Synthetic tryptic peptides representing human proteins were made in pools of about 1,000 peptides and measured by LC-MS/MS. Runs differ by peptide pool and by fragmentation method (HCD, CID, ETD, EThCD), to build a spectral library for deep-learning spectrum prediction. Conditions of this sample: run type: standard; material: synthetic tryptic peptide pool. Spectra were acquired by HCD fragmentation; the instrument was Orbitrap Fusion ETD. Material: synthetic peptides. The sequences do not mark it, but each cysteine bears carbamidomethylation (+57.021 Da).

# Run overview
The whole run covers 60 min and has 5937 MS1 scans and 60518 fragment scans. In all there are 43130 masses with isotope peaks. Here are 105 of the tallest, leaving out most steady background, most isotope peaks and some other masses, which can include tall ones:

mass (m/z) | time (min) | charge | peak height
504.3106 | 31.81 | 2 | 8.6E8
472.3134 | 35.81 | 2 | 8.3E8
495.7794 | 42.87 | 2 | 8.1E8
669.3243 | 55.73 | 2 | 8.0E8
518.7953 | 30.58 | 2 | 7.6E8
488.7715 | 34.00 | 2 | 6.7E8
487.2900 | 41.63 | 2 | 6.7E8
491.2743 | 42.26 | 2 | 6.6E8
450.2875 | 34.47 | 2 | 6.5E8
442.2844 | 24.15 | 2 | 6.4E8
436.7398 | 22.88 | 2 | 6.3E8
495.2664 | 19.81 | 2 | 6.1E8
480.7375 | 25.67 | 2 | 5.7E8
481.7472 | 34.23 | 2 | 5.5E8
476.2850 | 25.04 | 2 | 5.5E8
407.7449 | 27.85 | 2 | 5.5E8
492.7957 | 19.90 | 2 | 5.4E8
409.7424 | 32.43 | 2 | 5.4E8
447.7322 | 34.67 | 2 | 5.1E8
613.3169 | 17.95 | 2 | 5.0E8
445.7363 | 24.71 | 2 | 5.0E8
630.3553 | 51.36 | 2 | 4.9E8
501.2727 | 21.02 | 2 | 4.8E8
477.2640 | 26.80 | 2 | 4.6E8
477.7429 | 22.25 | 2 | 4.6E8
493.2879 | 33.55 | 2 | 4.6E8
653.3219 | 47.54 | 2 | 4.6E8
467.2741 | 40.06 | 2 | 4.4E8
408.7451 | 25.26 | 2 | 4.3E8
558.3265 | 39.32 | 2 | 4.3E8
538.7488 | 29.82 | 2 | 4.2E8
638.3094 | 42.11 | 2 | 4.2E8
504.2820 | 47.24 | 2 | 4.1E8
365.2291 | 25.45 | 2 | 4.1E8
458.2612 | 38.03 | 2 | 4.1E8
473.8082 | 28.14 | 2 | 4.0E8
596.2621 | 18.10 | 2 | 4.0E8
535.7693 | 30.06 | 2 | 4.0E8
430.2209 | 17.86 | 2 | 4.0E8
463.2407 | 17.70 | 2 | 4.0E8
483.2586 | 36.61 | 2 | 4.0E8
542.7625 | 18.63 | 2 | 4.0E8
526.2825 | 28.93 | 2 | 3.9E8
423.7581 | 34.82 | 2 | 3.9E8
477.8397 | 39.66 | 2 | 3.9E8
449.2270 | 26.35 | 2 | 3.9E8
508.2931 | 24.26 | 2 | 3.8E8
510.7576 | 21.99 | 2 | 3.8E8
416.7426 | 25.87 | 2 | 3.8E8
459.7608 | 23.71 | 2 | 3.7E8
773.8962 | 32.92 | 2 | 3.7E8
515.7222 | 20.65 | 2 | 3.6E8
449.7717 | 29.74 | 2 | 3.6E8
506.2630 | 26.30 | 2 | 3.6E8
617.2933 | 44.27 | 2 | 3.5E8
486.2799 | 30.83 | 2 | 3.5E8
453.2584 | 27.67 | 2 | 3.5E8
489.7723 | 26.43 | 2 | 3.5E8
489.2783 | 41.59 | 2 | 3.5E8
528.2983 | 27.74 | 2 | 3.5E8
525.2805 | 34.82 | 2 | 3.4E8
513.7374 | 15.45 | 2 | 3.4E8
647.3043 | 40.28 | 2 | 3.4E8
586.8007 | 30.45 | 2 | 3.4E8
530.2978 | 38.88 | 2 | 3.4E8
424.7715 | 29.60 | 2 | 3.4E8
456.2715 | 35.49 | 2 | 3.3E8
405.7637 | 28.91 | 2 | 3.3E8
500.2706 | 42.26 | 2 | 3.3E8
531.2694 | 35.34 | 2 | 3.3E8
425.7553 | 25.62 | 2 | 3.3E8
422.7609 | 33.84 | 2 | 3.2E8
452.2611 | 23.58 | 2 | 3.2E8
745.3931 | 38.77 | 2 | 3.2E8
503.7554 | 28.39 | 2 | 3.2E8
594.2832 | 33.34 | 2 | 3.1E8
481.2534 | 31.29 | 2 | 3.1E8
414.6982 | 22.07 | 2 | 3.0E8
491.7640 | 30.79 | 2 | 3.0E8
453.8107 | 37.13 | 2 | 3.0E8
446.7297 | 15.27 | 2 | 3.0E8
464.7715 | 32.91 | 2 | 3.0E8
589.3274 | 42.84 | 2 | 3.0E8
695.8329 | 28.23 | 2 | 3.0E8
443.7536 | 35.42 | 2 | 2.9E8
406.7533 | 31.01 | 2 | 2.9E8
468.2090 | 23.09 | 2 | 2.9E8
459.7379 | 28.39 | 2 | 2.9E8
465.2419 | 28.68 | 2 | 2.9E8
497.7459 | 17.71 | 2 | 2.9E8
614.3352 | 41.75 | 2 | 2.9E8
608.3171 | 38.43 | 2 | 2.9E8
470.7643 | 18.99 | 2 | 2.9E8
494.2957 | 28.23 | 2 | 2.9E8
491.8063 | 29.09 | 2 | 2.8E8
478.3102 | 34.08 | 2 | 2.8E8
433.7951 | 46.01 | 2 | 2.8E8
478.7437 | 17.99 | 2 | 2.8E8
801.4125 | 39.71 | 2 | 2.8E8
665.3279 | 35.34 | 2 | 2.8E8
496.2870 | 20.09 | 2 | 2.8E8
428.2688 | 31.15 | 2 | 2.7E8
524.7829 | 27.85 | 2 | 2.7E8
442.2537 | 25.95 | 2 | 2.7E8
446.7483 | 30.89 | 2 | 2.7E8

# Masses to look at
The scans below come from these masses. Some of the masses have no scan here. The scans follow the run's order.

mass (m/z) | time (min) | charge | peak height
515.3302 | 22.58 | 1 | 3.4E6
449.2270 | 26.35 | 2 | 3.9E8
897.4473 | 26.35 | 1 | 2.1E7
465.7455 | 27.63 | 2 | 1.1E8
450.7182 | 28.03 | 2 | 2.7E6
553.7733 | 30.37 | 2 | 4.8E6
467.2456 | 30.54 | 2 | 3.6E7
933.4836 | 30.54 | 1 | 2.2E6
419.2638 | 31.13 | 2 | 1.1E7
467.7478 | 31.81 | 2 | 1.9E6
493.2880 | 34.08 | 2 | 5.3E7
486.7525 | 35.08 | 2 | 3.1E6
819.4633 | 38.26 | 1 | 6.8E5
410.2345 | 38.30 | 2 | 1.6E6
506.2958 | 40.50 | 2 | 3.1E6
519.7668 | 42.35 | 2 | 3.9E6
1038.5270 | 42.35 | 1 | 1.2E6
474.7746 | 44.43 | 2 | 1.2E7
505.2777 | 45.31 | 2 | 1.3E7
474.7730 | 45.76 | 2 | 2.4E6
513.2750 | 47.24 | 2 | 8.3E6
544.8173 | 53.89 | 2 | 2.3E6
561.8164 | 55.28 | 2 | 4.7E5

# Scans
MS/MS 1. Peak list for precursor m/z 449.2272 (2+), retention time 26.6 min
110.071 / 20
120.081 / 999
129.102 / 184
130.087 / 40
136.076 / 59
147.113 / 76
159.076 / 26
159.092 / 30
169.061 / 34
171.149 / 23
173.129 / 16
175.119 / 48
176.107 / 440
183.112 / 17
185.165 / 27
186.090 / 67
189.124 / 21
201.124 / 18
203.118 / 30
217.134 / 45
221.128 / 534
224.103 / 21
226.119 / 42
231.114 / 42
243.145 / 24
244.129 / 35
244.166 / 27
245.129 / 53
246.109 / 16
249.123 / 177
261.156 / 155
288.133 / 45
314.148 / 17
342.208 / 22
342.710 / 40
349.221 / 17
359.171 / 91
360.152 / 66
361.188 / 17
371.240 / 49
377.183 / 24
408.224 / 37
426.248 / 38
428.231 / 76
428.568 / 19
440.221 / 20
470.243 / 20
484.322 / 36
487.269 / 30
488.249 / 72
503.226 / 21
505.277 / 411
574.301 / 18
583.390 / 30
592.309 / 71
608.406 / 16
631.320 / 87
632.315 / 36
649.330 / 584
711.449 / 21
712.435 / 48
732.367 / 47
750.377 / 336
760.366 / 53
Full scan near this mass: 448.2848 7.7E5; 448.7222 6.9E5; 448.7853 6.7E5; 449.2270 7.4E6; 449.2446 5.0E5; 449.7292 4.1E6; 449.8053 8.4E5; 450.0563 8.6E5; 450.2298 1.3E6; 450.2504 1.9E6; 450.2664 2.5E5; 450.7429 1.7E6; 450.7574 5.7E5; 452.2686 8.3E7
ID: FTGSPFNK
How sure: very strong
Ions assigned: 147.11 [y1]; 261.16 [y2]; 408.22 [y3]; 505.28 [y4]; 592.31 [y5]; 649.33 [y6]; 750.38 [y7]; 249.12 [b2]; 129.10 [y1-H2O]; 130.09 [y1-NH3]; 243.15 [y2-H2O]; 244.13 [y2-NH3]; 487.27 [y4-H2O]; 488.25 [y4-NH3]; 574.30 [y5-H2O]; 631.32 [y6-H2O]; 732.37 [y7-H2O]; 231.11 [b2-H2O]; 288.13 [b3-H2O]; 221.13 [a2]; 440.22 [precursor-H2O++]; 159.08 [int. TG]; 217.13 [int. PF-CO]; 245.13 [int. PF]; 246.11 [int. TGS]; 359.17 [int. PFN]; 120.08 [F immonium]

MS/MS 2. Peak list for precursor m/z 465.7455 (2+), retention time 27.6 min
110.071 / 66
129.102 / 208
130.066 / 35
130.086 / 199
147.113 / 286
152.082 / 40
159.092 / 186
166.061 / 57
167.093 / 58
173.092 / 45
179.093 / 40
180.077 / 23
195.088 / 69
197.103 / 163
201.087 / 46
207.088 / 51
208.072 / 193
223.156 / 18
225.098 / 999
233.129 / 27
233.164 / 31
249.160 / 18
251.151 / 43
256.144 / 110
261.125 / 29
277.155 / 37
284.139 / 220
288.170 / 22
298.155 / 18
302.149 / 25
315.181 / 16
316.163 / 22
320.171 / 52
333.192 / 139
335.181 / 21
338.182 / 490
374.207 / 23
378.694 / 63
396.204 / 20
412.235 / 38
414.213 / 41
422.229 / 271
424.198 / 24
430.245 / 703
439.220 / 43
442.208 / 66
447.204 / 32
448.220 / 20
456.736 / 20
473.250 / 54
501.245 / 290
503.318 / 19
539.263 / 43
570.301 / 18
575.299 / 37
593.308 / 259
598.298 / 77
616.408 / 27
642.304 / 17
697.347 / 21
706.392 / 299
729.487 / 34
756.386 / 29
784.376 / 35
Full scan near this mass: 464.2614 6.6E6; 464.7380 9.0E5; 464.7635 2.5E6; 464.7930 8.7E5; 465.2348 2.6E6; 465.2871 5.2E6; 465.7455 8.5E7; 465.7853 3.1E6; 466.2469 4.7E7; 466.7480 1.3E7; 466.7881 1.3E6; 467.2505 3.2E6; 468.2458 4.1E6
ID: SHLYPWK
How sure: very strong
Ions assigned: 147.11 [y1]; 333.19 [y2]; 430.25 [y3]; 593.31 [y4]; 706.39 [y5]; 422.23 [y6++]; 225.10 [b2]; 338.18 [b3]; 501.25 [b4]; 598.30 [b5]; 784.38 [b6]; 129.10 [y1-H2O]; 130.09 [y1-NH3]; 315.18 [y2-H2O]; 316.16 [y2-NH3]; 412.24 [y3-H2O]; 575.30 [y4-H2O]; 207.09 [b2-H2O]; 320.17 [b3-H2O]; 197.10 [a2]; 473.25 [a4]; 570.30 [a5]; 756.39 [a6]; 456.74 [precursor-H2O++]; 223.16 [int. HL-CO]; 233.13 [int. YP-CO]; 249.16 [int. LY-CO]; 251.15 [int. HL]; 256.14 [int. PW-CO]; 261.13 [int. YP]; 277.16 [int. LY]; 284.14 [int. PW]; 374.21 [int. LYP]; 414.21 [int. HLY]; 447.20 [int. YPW]; 110.07 [H immonium]; 159.09 [W immonium]

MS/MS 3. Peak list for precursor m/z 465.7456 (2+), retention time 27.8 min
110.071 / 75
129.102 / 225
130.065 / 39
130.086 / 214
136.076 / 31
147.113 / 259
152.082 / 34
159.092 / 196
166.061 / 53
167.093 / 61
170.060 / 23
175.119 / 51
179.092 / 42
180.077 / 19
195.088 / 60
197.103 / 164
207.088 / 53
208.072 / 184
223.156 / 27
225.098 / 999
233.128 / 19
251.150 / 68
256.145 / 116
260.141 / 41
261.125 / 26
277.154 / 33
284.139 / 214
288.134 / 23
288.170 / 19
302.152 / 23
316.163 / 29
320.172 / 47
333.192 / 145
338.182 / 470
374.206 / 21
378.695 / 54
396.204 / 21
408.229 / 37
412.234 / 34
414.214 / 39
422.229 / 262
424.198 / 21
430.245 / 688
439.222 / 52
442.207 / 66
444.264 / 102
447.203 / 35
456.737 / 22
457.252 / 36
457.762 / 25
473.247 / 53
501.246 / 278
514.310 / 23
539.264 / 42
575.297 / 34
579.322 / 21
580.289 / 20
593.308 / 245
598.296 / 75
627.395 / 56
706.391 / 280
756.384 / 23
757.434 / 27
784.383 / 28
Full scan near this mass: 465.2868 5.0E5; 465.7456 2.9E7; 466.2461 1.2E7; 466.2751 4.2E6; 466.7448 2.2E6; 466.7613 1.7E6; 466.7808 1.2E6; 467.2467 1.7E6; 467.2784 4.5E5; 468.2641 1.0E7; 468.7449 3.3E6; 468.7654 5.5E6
Same precursor as scan 2 and at about the same time. Recurring here: that scan's b5, b6, y1, y2, y3, y4, y5 and y6++.
ID: SHLYPWK
How sure: very strong
Ions assigned: 147.11 [y1]; 333.19 [y2]; 430.25 [y3]; 593.31 [y4]; 706.39 [y5]; 422.23 [y6++]; 225.10 [b2]; 338.18 [b3]; 501.25 [b4]; 598.30 [b5]; 784.38 [b6]; 129.10 [y1-H2O]; 130.09 [y1-NH3]; 316.16 [y2-NH3]; 412.23 [y3-H2O]; 575.30 [y4-H2O]; 207.09 [b2-H2O]; 320.17 [b3-H2O]; 580.29 [b5-H2O]; 197.10 [a2]; 473.25 [a4]; 756.38 [a6]; 456.74 [precursor-H2O++]; 223.16 [int. HL-CO]; 233.13 [int. YP-CO]; 251.15 [int. HL]; 256.15 [int. PW-CO]; 261.13 [int. YP]; 277.15 [int. LY]; 284.14 [int. PW]; 374.21 [int. LYP]; 414.21 [int. HLY]; 447.20 [int. YPW]; 110.07 [H immonium]; 136.08 [Y immonium]; 159.09 [W immonium]

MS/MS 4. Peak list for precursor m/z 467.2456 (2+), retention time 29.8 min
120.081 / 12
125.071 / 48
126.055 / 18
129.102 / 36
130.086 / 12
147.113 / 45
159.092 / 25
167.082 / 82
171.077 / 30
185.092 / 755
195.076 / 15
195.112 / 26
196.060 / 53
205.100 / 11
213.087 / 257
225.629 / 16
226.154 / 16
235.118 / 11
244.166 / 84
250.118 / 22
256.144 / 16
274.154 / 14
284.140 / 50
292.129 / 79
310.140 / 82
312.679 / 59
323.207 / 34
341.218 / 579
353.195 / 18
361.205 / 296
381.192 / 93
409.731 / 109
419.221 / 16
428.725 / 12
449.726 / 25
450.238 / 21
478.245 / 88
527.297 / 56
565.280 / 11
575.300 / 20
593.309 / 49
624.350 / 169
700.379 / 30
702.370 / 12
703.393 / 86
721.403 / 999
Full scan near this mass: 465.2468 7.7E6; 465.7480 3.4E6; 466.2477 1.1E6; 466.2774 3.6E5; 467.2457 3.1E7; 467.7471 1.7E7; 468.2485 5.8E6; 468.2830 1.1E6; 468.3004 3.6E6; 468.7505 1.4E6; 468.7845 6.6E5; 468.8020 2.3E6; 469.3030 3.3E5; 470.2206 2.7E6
ID: DPPPWPPK
How sure: very strong
Ions assigned: 147.11 [y1]; 244.17 [y2]; 341.22 [y3]; 527.30 [y4]; 624.35 [y5]; 312.68 [y5++]; 721.40 [y6]; 361.21 [y6++]; 409.73 [y7++]; 213.09 [b2]; 310.14 [b3]; 129.10 [y1-H2O]; 130.09 [y1-NH3]; 226.15 [y2-H2O]; 323.21 [y3-H2O]; 195.08 [b2-H2O]; 292.13 [b3-H2O]; 185.09 [a2]; 195.11 [int. PP]; 256.14 [int. PW-CO]; 284.14 [int. PW]; 381.19 [int. PPW]; 478.25 [int. PPPW]; 575.30 [int. PPPWP]; 159.09 [W immonium]

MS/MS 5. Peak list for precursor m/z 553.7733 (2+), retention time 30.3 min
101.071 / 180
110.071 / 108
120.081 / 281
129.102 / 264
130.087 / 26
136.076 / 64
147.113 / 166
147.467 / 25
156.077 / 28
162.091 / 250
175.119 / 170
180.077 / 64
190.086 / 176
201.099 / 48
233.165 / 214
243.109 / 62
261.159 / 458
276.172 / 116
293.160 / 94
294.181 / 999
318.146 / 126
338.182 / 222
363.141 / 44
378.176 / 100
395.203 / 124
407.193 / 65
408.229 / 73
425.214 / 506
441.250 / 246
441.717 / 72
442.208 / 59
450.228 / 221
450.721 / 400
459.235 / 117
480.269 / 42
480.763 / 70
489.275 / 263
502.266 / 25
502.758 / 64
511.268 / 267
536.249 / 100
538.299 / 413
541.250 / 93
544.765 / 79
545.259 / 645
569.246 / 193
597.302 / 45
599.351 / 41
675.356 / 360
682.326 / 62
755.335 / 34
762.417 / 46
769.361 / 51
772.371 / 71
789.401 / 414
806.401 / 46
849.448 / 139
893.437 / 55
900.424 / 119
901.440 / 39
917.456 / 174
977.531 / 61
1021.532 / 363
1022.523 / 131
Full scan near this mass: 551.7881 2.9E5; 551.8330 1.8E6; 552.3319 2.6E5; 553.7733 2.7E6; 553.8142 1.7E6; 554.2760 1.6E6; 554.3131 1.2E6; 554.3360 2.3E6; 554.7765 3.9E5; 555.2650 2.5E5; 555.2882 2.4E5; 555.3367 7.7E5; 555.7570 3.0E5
ID: [Acetyl]-FQNHISYR
How sure: strong
Ions assigned: 175.12 [y1]; 338.18 [y2]; 425.21 [y3]; 538.30 [y4]; 675.36 [y5]; 789.40 [y6]; 395.20 [y6++]; 917.46 [y7]; 459.24 [y7++]; 190.09 [b1]; 318.15 [b2]; 569.25 [b4]; 682.33 [b5]; 769.36 [b6]; 772.37 [y6-NH3]; 900.42 [y7-NH3]; 450.23 [y7-H2O++]; 450.72 [y7-NH3++]; 162.09 [a1]; 541.25 [a4]; 544.77 [precursor-H2O++]; 545.26 [precursor-NH3++]; 243.11 [int. QN]; 101.07 [Q immonium]; 110.07 [H immonium]; 120.08 [F immonium]; 136.08 [Y immonium]

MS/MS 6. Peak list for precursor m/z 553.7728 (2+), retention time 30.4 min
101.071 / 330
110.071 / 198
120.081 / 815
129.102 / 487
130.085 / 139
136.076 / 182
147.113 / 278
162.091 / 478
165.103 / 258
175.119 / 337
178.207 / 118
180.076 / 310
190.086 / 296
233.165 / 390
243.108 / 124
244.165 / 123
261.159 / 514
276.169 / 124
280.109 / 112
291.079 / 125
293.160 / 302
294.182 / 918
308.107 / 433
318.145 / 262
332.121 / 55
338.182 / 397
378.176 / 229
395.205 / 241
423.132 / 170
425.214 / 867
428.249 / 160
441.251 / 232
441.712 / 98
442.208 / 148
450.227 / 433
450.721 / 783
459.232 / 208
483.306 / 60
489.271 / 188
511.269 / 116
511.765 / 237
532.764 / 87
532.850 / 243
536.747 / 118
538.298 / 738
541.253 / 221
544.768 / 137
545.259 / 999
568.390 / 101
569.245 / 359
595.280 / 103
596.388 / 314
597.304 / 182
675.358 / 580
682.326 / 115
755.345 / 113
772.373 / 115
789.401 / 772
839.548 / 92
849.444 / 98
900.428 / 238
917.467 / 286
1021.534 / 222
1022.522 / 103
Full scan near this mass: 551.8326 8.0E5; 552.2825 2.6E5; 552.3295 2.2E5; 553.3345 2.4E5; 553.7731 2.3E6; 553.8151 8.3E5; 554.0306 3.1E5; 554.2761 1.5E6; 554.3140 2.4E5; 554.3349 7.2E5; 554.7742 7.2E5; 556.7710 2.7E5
Same precursor as scan 5 and at about the same time. The peaks in common include scan 5's y2, y3, y4, y5, y6, y6++, y7 and y7++.
ID: [Acetyl]-FQNHISYR
How sure: strong
Ions assigned: 175.12 [y1]; 338.18 [y2]; 425.21 [y3]; 538.30 [y4]; 675.36 [y5]; 789.40 [y6]; 395.21 [y6++]; 917.47 [y7]; 459.23 [y7++]; 190.09 [b1]; 318.15 [b2]; 569.25 [b4]; 682.33 [b5]; 772.37 [y6-NH3]; 900.43 [y7-NH3]; 450.23 [y7-H2O++]; 450.72 [y7-NH3++]; 162.09 [a1]; 541.25 [a4]; 544.77 [precursor-H2O++]; 545.26 [precursor-NH3++]; 243.11 [int. QN]; 101.07 [Q immonium]; 110.07 [H immonium]; 120.08 [F immonium]; 136.08 [Y immonium]

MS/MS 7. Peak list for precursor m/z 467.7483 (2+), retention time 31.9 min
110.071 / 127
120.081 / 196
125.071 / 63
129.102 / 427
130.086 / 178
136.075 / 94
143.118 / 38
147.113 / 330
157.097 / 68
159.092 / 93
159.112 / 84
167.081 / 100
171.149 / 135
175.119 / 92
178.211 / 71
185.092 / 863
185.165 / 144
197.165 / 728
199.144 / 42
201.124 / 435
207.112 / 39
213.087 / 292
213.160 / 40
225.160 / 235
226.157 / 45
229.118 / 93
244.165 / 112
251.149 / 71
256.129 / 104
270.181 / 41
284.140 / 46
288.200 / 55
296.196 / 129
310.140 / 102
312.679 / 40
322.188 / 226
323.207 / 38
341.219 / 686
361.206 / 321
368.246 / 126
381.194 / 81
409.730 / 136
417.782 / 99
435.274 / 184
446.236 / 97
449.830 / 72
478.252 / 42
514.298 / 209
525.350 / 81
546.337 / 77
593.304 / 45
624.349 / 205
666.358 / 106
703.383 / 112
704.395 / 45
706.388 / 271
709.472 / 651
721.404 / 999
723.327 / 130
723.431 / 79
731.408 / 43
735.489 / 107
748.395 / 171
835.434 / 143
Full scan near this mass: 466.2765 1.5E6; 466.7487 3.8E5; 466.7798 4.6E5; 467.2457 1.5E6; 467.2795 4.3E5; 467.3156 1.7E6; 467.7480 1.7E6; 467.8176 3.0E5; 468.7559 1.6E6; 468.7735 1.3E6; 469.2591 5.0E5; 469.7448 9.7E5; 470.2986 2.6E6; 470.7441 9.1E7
ID: DPPPWPPK picked at isotope +1
How sure: very strong
Ions assigned: 147.11 [y1]; 244.17 [y2]; 341.22 [y3]; 624.35 [y5]; 312.68 [y5++]; 721.40 [y6]; 361.21 [y6++]; 409.73 [y7++]; 213.09 [b2]; 310.14 [b3]; 129.10 [y1-H2O]; 130.09 [y1-NH3]; 226.16 [y2-H2O]; 323.21 [y3-H2O]; 185.09 [a2]; 381.19 [int. PPW]; 159.09 [W immonium]

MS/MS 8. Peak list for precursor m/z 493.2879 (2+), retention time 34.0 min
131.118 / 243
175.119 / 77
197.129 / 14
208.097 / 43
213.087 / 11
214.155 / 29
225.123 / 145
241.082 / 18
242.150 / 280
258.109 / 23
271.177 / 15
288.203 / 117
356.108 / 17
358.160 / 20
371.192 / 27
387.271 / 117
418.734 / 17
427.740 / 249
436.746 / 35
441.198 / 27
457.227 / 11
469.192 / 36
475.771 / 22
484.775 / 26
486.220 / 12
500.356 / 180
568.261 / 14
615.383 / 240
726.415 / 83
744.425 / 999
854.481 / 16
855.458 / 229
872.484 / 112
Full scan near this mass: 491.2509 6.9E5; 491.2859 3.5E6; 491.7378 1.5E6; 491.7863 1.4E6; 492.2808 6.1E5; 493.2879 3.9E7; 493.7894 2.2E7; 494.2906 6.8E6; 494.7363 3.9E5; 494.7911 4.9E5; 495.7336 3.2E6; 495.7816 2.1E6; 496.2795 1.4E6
ID: LQEDLVLR
How sure: very strong
Ions assigned: 175.12 [y1]; 288.20 [y2]; 387.27 [y3]; 500.36 [y4]; 615.38 [y5]; 744.43 [y6]; 872.48 [y7]; 436.75 [y7++]; 242.15 [b2]; 371.19 [b3]; 486.22 [b4]; 271.18 [y2-NH3]; 726.42 [y6-H2O]; 854.48 [y7-H2O]; 855.46 [y7-NH3]; 427.74 [y7-H2O++]; 225.12 [b2-NH3]; 469.19 [b4-NH3]; 214.16 [a2]; 484.78 [precursor-NH3++]; 258.11 [int. QE]; 358.16 [int. EDL]; 457.23 [int. EDLV]

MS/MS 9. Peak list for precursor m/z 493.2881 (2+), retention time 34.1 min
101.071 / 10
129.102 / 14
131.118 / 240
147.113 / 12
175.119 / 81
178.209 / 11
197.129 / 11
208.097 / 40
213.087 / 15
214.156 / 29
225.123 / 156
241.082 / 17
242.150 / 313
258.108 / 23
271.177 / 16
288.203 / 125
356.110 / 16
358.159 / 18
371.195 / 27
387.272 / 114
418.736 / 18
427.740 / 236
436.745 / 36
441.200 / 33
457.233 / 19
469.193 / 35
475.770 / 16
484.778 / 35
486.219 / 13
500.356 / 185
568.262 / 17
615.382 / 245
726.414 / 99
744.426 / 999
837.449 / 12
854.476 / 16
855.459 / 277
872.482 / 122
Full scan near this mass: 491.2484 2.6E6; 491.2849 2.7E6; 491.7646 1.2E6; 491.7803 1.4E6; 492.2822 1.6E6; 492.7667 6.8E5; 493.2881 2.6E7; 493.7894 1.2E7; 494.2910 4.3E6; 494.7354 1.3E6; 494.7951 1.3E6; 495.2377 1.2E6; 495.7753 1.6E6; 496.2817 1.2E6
The same precursor as scan 8 and at about the same time. Recurring here: scan 8's y1, y2, y3, y4, y5, y6, y7 and y7++.
ID: LQEDLVLR
How sure: very strong
Ions assigned: 175.12 [y1]; 288.20 [y2]; 387.27 [y3]; 500.36 [y4]; 615.38 [y5]; 744.43 [y6]; 872.48 [y7]; 436.75 [y7++]; 242.15 [b2]; 371.20 [b3]; 486.22 [b4]; 271.18 [y2-NH3]; 726.41 [y6-H2O]; 854.48 [y7-H2O]; 855.46 [y7-NH3]; 427.74 [y7-H2O++]; 225.12 [b2-NH3]; 469.19 [b4-NH3]; 214.16 [a2]; 484.78 [precursor-NH3++]; 258.11 [int. QE]; 358.16 [int. EDL]; 457.23 [int. EDLV]; 101.07 [Q immonium]

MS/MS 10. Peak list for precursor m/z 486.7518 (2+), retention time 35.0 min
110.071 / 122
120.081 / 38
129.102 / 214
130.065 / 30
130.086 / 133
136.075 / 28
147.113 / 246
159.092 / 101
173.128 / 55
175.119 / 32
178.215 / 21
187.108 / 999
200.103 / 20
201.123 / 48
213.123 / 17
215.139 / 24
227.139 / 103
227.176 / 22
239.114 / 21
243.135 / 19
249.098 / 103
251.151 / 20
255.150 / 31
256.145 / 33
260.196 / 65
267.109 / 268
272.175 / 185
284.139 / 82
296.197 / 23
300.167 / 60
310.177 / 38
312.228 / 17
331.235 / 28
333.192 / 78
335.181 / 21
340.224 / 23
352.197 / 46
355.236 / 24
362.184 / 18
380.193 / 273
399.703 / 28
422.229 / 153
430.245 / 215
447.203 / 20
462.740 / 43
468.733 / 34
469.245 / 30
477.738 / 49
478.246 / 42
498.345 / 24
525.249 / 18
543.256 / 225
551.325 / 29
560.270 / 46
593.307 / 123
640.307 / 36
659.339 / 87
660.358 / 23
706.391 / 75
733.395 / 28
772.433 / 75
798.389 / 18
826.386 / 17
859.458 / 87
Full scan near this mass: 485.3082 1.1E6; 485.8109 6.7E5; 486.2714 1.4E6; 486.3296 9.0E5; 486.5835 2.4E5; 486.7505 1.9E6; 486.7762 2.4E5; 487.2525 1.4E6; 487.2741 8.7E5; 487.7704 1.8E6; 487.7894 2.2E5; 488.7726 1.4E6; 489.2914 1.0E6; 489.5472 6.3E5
Relative to scan 3, the neutral mass is about 42.01 Da heavier. Recurring here: that scan's y1, y2, y3, y4, y5 and y6++. Shifted by that mass: that scan's b2 to 267.11, b3 to 380.19, b4 to 543.26, b5 to 640.31, b6 to 826.39.
ID: [Acetyl]-SHLYPWK
How sure: strong
Ions assigned: 147.11 [y1]; 333.19 [y2]; 430.25 [y3]; 593.31 [y4]; 706.39 [y5]; 422.23 [y6++]; 267.11 [b2]; 380.19 [b3]; 543.26 [b4]; 640.31 [b5]; 826.39 [b6]; 129.10 [y1-H2O]; 130.09 [y1-NH3]; 249.10 [b2-H2O]; 362.18 [b3-H2O]; 525.25 [b4-H2O]; 239.11 [a2]; 352.20 [a3]; 798.39 [a6]; 251.15 [int. HL]; 256.15 [int. PW-CO]; 284.14 [int. PW]; 447.20 [int. YPW]; 110.07 [H immonium]; 136.08 [Y immonium]; 159.09 [W immonium]

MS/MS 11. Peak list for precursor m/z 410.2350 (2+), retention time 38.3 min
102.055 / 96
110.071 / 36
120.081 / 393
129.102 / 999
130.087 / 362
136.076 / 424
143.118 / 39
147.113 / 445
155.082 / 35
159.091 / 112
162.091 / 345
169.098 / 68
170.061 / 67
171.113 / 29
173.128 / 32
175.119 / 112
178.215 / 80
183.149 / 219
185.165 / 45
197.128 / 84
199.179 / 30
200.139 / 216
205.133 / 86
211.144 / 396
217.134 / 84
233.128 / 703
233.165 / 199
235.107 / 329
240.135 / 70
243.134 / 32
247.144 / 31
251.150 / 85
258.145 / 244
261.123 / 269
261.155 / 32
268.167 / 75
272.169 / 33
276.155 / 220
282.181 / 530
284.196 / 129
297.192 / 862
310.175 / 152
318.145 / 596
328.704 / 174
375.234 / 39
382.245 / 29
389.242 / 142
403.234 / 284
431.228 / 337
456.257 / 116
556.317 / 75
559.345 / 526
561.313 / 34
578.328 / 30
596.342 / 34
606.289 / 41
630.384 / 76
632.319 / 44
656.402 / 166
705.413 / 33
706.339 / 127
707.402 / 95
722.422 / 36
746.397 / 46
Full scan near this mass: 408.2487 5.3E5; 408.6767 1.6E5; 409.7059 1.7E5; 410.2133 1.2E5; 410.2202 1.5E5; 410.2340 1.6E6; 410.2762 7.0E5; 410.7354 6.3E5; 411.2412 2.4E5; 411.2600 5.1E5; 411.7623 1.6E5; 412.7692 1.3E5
ID: [Delta:H(2)C(2)]-YAGLLEK
How sure: strong
Ions assigned: 147.11 [y1]; 276.16 [y2]; 389.24 [y3]; 559.35 [y5]; 630.38 [y6]; 261.12 [b2]; 318.15 [b3]; 431.23 [b4]; 129.10 [y1-H2O]; 130.09 [y1-NH3]; 258.15 [y2-H2O]; 162.09 [a1]; 233.13 [a2]; 403.23 [a4]; 284.20 [int. GLL]; 102.06 [E immonium]; 136.08 [Y immonium]

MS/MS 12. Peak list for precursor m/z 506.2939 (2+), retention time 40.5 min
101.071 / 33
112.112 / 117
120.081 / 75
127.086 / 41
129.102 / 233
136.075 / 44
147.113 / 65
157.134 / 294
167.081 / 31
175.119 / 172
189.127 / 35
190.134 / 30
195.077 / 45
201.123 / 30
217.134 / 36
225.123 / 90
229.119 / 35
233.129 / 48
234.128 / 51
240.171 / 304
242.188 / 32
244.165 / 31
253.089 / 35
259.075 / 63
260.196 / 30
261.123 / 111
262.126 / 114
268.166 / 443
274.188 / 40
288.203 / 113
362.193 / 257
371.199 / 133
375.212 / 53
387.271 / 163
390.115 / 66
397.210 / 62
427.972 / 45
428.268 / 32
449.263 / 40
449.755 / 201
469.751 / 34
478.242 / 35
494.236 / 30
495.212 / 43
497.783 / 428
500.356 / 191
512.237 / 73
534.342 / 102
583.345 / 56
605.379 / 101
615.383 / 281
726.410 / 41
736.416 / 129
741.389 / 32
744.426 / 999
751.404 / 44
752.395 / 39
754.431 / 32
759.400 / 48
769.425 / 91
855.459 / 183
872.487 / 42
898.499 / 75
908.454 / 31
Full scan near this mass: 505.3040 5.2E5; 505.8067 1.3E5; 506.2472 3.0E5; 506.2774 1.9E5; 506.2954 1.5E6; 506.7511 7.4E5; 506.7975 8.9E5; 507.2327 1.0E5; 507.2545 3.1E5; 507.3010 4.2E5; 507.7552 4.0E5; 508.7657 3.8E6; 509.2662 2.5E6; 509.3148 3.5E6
Compared with scan 9, this peptide measures about 26.01 Da heavier. Shared peaks include scan 9's y1, y2, y3, y4, y5, y6 and y7. Moved by the same mass: scan 9's b2 to 268.17, b3 to 397.21, b4 to 512.24.
ID: [Delta:H(2)C(2)]-LQEDLVLR
How sure: strong
Ions assigned: 175.12 [y1]; 288.20 [y2]; 387.27 [y3]; 500.36 [y4]; 615.38 [y5]; 744.43 [y6]; 872.49 [y7]; 268.17 [b2]; 397.21 [b3]; 512.24 [b4]; 726.41 [y6-H2O]; 855.46 [y7-NH3]; 495.21 [b4-NH3]; 112.11 [a1]; 240.17 [a2]; 497.78 [precursor-NH3++]; 201.12 [int. DL-CO]; 229.12 [int. DL]; 101.07 [Q immonium]

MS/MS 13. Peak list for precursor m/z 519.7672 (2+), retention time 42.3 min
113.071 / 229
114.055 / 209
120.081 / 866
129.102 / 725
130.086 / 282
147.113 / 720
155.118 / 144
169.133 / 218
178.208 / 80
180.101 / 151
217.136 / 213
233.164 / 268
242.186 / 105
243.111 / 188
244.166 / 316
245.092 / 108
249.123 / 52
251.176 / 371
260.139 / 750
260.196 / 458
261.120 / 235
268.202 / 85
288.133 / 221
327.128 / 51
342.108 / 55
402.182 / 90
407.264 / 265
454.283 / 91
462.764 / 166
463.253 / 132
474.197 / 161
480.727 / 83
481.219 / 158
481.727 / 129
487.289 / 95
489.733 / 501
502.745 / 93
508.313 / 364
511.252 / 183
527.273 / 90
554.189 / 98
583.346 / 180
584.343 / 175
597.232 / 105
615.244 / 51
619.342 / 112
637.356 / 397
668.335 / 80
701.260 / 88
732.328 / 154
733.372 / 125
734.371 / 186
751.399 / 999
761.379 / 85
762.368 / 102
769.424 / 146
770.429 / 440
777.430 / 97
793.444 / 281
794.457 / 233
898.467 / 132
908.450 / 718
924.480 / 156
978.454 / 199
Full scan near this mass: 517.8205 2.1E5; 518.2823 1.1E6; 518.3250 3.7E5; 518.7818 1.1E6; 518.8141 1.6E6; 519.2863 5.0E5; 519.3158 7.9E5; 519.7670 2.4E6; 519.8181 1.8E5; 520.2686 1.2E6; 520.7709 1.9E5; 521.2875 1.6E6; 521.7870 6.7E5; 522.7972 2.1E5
ID: [Delta:H(2)C(2)]-NFNETFLK
How sure: strong
Ions assigned: 147.11 [y1]; 260.20 [y2]; 407.26 [y3]; 508.31 [y4]; 637.36 [y5]; 751.40 [y6]; 898.47 [y7]; 288.13 [b2]; 402.18 [b3]; 129.10 [y1-H2O]; 130.09 [y1-NH3]; 242.19 [y2-H2O]; 619.34 [y5-H2O]; 734.37 [y6-NH3]; 615.24 [b5-NH3]; 113.07 [a1]; 260.14 [a2]; 511.25 [precursor-NH3++]; 249.12 [int. TF]; 120.08 [F immonium]

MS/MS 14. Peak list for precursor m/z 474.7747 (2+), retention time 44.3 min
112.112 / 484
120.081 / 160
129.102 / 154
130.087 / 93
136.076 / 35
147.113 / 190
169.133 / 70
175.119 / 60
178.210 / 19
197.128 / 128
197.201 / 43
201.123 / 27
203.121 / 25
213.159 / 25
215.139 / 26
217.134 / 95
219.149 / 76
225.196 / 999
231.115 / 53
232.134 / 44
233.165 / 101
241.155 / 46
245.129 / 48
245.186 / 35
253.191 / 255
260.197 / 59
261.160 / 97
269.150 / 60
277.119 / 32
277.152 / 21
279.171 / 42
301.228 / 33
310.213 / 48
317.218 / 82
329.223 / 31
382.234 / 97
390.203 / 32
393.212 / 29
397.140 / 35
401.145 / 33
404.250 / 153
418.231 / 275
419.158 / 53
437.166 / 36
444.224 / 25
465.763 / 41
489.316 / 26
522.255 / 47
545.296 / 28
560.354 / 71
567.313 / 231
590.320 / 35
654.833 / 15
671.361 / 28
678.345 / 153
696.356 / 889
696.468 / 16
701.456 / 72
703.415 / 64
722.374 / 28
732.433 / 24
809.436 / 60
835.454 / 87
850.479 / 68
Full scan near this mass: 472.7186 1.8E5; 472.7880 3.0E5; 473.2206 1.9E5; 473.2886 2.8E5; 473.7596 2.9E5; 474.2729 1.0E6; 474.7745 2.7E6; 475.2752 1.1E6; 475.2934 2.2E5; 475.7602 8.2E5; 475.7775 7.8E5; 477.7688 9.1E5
ID: [Delta:H(2)C(2)]-LLEYSGLK
How sure: moderate
Ions assigned: 147.11 [y1]; 260.20 [y2]; 317.22 [y3]; 404.25 [y4]; 567.31 [y5]; 696.36 [y6]; 809.44 [y7]; 253.19 [b2]; 382.23 [b3]; 545.30 [b4]; 129.10 [y1-H2O]; 130.09 [y1-NH3]; 678.35 [y6-H2O]; 112.11 [a1]; 225.20 [a2]; 437.17 [int. EYSG]; 136.08 [Y immonium]

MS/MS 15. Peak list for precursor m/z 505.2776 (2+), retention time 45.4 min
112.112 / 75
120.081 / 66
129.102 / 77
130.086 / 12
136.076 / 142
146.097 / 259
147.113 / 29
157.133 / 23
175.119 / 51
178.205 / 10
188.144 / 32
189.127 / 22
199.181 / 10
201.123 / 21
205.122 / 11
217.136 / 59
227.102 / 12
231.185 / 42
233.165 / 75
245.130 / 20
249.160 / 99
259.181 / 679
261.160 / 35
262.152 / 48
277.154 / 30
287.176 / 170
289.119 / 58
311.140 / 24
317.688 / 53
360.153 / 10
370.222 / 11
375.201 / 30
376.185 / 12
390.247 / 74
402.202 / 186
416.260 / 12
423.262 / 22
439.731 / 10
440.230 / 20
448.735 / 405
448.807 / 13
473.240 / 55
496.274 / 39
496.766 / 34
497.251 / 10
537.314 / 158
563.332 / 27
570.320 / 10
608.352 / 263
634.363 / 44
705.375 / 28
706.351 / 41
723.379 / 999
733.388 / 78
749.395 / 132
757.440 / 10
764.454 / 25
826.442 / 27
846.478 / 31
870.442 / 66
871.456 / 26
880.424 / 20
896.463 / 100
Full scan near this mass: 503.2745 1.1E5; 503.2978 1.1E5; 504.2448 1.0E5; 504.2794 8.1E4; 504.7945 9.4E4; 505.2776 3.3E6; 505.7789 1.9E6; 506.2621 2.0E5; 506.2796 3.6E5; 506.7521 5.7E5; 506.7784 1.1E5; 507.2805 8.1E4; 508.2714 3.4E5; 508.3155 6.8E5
ID: unidentified

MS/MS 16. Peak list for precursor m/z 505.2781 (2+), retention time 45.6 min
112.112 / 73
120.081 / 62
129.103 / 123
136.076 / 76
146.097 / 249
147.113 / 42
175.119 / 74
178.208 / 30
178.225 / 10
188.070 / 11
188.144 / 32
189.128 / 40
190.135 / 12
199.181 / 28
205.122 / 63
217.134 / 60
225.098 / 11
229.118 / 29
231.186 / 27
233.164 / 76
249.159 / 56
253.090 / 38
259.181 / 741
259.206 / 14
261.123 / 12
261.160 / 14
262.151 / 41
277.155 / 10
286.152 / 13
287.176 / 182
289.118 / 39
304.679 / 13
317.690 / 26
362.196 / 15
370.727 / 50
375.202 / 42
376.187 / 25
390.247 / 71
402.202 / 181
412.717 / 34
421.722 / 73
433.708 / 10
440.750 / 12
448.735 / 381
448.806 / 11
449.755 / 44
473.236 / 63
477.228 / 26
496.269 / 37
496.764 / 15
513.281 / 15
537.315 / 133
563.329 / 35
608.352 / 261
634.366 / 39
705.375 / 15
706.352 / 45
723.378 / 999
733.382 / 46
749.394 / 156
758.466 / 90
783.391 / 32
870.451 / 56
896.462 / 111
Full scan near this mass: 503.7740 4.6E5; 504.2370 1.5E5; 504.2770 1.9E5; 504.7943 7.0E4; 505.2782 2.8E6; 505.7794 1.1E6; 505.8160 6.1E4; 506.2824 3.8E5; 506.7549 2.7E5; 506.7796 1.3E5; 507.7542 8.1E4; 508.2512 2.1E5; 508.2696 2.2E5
ID: no confident match

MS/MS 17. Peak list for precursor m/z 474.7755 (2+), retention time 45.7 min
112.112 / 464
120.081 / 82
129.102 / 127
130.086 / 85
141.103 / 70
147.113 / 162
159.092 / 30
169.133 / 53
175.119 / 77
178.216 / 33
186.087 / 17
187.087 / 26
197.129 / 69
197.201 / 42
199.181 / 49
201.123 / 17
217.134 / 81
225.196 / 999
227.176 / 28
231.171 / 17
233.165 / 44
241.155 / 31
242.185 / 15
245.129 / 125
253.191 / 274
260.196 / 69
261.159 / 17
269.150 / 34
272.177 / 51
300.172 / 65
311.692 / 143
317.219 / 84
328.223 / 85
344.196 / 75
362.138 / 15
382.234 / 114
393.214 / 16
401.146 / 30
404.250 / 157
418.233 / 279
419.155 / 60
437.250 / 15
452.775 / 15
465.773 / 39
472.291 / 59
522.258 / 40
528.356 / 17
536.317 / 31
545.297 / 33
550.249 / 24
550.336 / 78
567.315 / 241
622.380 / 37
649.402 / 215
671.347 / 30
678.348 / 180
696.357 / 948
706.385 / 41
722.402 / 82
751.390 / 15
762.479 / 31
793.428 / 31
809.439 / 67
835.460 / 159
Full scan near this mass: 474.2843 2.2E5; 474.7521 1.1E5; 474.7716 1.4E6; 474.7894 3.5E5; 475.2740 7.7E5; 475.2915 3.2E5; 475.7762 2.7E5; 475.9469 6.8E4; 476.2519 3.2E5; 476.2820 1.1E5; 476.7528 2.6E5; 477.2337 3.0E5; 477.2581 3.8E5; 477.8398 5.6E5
ID: [Delta:H(2)C(2)]-LLEYSGLK
How sure: moderate
Ions assigned: 147.11 [y1]; 260.20 [y2]; 317.22 [y3]; 404.25 [y4]; 567.32 [y5]; 696.36 [y6]; 809.44 [y7]; 253.19 [b2]; 382.23 [b3]; 545.30 [b4]; 129.10 [y1-H2O]; 130.09 [y1-NH3]; 242.19 [y2-H2O]; 678.35 [y6-H2O]; 671.35 [b6-H2O]; 112.11 [a1]; 225.20 [a2]; 465.77 [precursor-H2O++]

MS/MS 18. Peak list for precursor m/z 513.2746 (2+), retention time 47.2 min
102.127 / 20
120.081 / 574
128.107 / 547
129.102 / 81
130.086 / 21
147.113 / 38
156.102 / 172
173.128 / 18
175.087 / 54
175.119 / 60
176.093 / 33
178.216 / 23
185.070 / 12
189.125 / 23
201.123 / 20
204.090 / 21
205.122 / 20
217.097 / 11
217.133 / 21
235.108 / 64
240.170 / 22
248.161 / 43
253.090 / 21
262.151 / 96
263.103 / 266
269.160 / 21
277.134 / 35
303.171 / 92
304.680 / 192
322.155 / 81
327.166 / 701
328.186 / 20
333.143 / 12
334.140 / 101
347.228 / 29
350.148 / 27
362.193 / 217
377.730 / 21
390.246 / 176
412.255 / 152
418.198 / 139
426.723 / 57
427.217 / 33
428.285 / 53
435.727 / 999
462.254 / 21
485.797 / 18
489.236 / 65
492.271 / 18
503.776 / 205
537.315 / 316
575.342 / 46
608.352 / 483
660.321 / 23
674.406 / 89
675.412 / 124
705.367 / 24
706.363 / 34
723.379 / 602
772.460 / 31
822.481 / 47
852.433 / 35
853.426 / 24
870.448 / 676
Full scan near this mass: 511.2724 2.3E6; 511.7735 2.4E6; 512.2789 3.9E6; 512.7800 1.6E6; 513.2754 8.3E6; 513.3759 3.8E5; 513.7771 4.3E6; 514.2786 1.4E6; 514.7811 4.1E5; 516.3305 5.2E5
ID: [Acetyl]-IFDAFKSR
How sure: strong
Ions assigned: 175.12 [y1]; 262.15 [y2]; 390.25 [y3]; 537.32 [y4]; 269.16 [y4++]; 608.35 [y5]; 304.68 [y5++]; 723.38 [y6]; 362.19 [y6++]; 870.45 [y7]; 435.73 [y7++]; 156.10 [b1]; 303.17 [b2]; 418.20 [b3]; 489.24 [b4]; 705.37 [y6-H2O]; 852.43 [y7-H2O]; 853.43 [y7-NH3]; 426.72 [y7-H2O++]; 427.22 [y7-NH3++]; 128.11 [a1]; 235.11 [int. FD-CO]; 263.10 [int. FD]; 334.14 [int. FDA]; 120.08 [F immonium]

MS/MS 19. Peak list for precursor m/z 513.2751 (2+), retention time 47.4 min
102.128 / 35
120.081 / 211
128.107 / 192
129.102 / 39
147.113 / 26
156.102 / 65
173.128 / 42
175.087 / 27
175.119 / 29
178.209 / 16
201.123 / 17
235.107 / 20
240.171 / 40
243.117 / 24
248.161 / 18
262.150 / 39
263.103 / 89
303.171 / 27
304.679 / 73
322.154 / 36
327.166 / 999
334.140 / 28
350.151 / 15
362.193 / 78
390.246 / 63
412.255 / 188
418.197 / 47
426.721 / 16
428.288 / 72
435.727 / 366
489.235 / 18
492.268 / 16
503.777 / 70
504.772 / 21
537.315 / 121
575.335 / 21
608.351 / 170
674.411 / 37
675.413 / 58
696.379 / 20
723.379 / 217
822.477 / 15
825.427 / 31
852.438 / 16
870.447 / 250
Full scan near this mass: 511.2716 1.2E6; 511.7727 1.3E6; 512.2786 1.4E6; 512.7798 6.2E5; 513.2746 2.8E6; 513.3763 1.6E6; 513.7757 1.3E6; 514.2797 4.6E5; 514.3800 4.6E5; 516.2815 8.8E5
Same precursor as scan 18 and at about the same time. The peaks in common include scan 18's y3, y4, y5, y5++, y6, y6++, y7 and y7++.
ID: [Acetyl]-IFDAFKSR
How sure: strong
Ions assigned: 175.12 [y1]; 262.15 [y2]; 390.25 [y3]; 537.32 [y4]; 608.35 [y5]; 304.68 [y5++]; 723.38 [y6]; 362.19 [y6++]; 870.45 [y7]; 435.73 [y7++]; 156.10 [b1]; 303.17 [b2]; 418.20 [b3]; 489.24 [b4]; 852.44 [y7-H2O]; 426.72 [y7-H2O++]; 128.11 [a1]; 235.11 [int. FD-CO]; 263.10 [int. FD]; 334.14 [int. FDA]; 120.08 [F immonium]

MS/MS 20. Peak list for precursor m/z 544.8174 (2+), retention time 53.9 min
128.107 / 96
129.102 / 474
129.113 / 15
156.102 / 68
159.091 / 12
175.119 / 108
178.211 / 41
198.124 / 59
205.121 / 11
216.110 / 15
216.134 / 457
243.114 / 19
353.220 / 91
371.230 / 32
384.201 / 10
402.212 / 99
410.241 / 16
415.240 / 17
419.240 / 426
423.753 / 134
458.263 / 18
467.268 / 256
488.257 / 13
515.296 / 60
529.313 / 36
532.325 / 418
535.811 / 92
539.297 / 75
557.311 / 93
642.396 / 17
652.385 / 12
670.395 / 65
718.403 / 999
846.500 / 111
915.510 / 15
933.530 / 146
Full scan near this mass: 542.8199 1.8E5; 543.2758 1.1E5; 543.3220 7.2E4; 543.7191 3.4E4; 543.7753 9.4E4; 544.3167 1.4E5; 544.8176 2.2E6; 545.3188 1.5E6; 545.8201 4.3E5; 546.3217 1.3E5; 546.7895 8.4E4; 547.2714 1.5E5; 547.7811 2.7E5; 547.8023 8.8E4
ID: [Acetyl]-LSKWLPFR
How sure: strong
Ions assigned: 175.12 [y1]; 419.24 [y3]; 532.33 [y4]; 718.40 [y5]; 846.50 [y6]; 423.75 [y6++]; 933.53 [y7]; 467.27 [y7++]; 156.10 [b1]; 371.23 [b3]; 557.31 [b4]; 670.40 [b5]; 402.21 [y3-NH3]; 515.30 [y4-NH3]; 415.24 [y6-NH3++]; 458.26 [y7-H2O++]; 353.22 [b3-H2O]; 539.30 [b4-H2O]; 652.39 [b5-H2O]; 128.11 [a1]; 529.31 [a4]; 642.40 [a5]; 535.81 [precursor-H2O++]; 198.12 [int. SK-H2O]; 216.13 [int. SK]; 129.11 [R immonium]; 159.09 [W immonium]

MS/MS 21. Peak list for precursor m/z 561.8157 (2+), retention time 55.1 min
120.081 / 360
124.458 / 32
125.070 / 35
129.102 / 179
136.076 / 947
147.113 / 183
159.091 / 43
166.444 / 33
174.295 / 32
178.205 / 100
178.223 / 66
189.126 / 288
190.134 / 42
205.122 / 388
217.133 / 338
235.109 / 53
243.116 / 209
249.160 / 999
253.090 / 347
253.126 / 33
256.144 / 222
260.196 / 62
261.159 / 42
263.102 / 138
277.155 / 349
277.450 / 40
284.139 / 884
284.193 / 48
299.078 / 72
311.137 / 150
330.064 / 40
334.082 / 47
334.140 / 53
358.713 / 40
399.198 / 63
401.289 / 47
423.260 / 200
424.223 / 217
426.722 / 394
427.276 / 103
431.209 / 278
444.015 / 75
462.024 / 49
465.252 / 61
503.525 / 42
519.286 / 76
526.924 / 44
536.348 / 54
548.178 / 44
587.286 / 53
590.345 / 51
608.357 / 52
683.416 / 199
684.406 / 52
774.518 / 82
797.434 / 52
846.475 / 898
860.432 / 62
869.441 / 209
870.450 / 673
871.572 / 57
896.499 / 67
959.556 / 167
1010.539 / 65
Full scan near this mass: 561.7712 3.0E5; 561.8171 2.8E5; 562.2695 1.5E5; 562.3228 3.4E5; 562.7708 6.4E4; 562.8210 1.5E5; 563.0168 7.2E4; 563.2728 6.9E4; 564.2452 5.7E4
ID: YLYFLYLK
How sure: very strong
Ions assigned: 147.11 [y1]; 260.20 [y2]; 423.26 [y3]; 536.35 [y4]; 683.42 [y5]; 846.48 [y6]; 959.56 [y7]; 277.16 [b2]; 587.29 [b4]; 129.10 [y1-H2O]; 249.16 [a2]; 424.22 [int. LYF]; 120.08 [F immonium]; 136.08 [Y immonium]

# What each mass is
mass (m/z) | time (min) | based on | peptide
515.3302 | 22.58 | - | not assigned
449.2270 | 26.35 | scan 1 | FTGSPFNK
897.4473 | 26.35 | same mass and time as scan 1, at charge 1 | FTGSPFNK
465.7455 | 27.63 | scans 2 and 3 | SHLYPWK
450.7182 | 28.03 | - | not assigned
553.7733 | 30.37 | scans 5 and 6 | [Acetyl]-FQNHISYR
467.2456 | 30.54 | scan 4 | DPPPWPPK
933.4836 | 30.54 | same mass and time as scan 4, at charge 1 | DPPPWPPK
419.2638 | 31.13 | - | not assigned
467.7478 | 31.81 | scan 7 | DPPPWPPK picked at isotope +1
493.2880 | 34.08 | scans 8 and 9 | LQEDLVLR
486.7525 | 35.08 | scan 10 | [Acetyl]-SHLYPWK
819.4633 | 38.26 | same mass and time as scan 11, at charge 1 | [Delta:H(2)C(2)]-YAGLLEK
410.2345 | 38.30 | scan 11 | [Delta:H(2)C(2)]-YAGLLEK
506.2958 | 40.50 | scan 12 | [Delta:H(2)C(2)]-LQEDLVLR
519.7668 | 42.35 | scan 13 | [Delta:H(2)C(2)]-NFNETFLK
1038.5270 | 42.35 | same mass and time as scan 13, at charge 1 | [Delta:H(2)C(2)]-NFNETFLK
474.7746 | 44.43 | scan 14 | [Delta:H(2)C(2)]-LLEYSGLK (uncertain)
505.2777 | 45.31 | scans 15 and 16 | not assigned
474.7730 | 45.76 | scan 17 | [Delta:H(2)C(2)]-LLEYSGLK (uncertain)
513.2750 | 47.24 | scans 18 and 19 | [Acetyl]-IFDAFKSR
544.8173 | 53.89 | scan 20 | [Acetyl]-LSKWLPFR
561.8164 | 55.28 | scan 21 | YLYFLYLK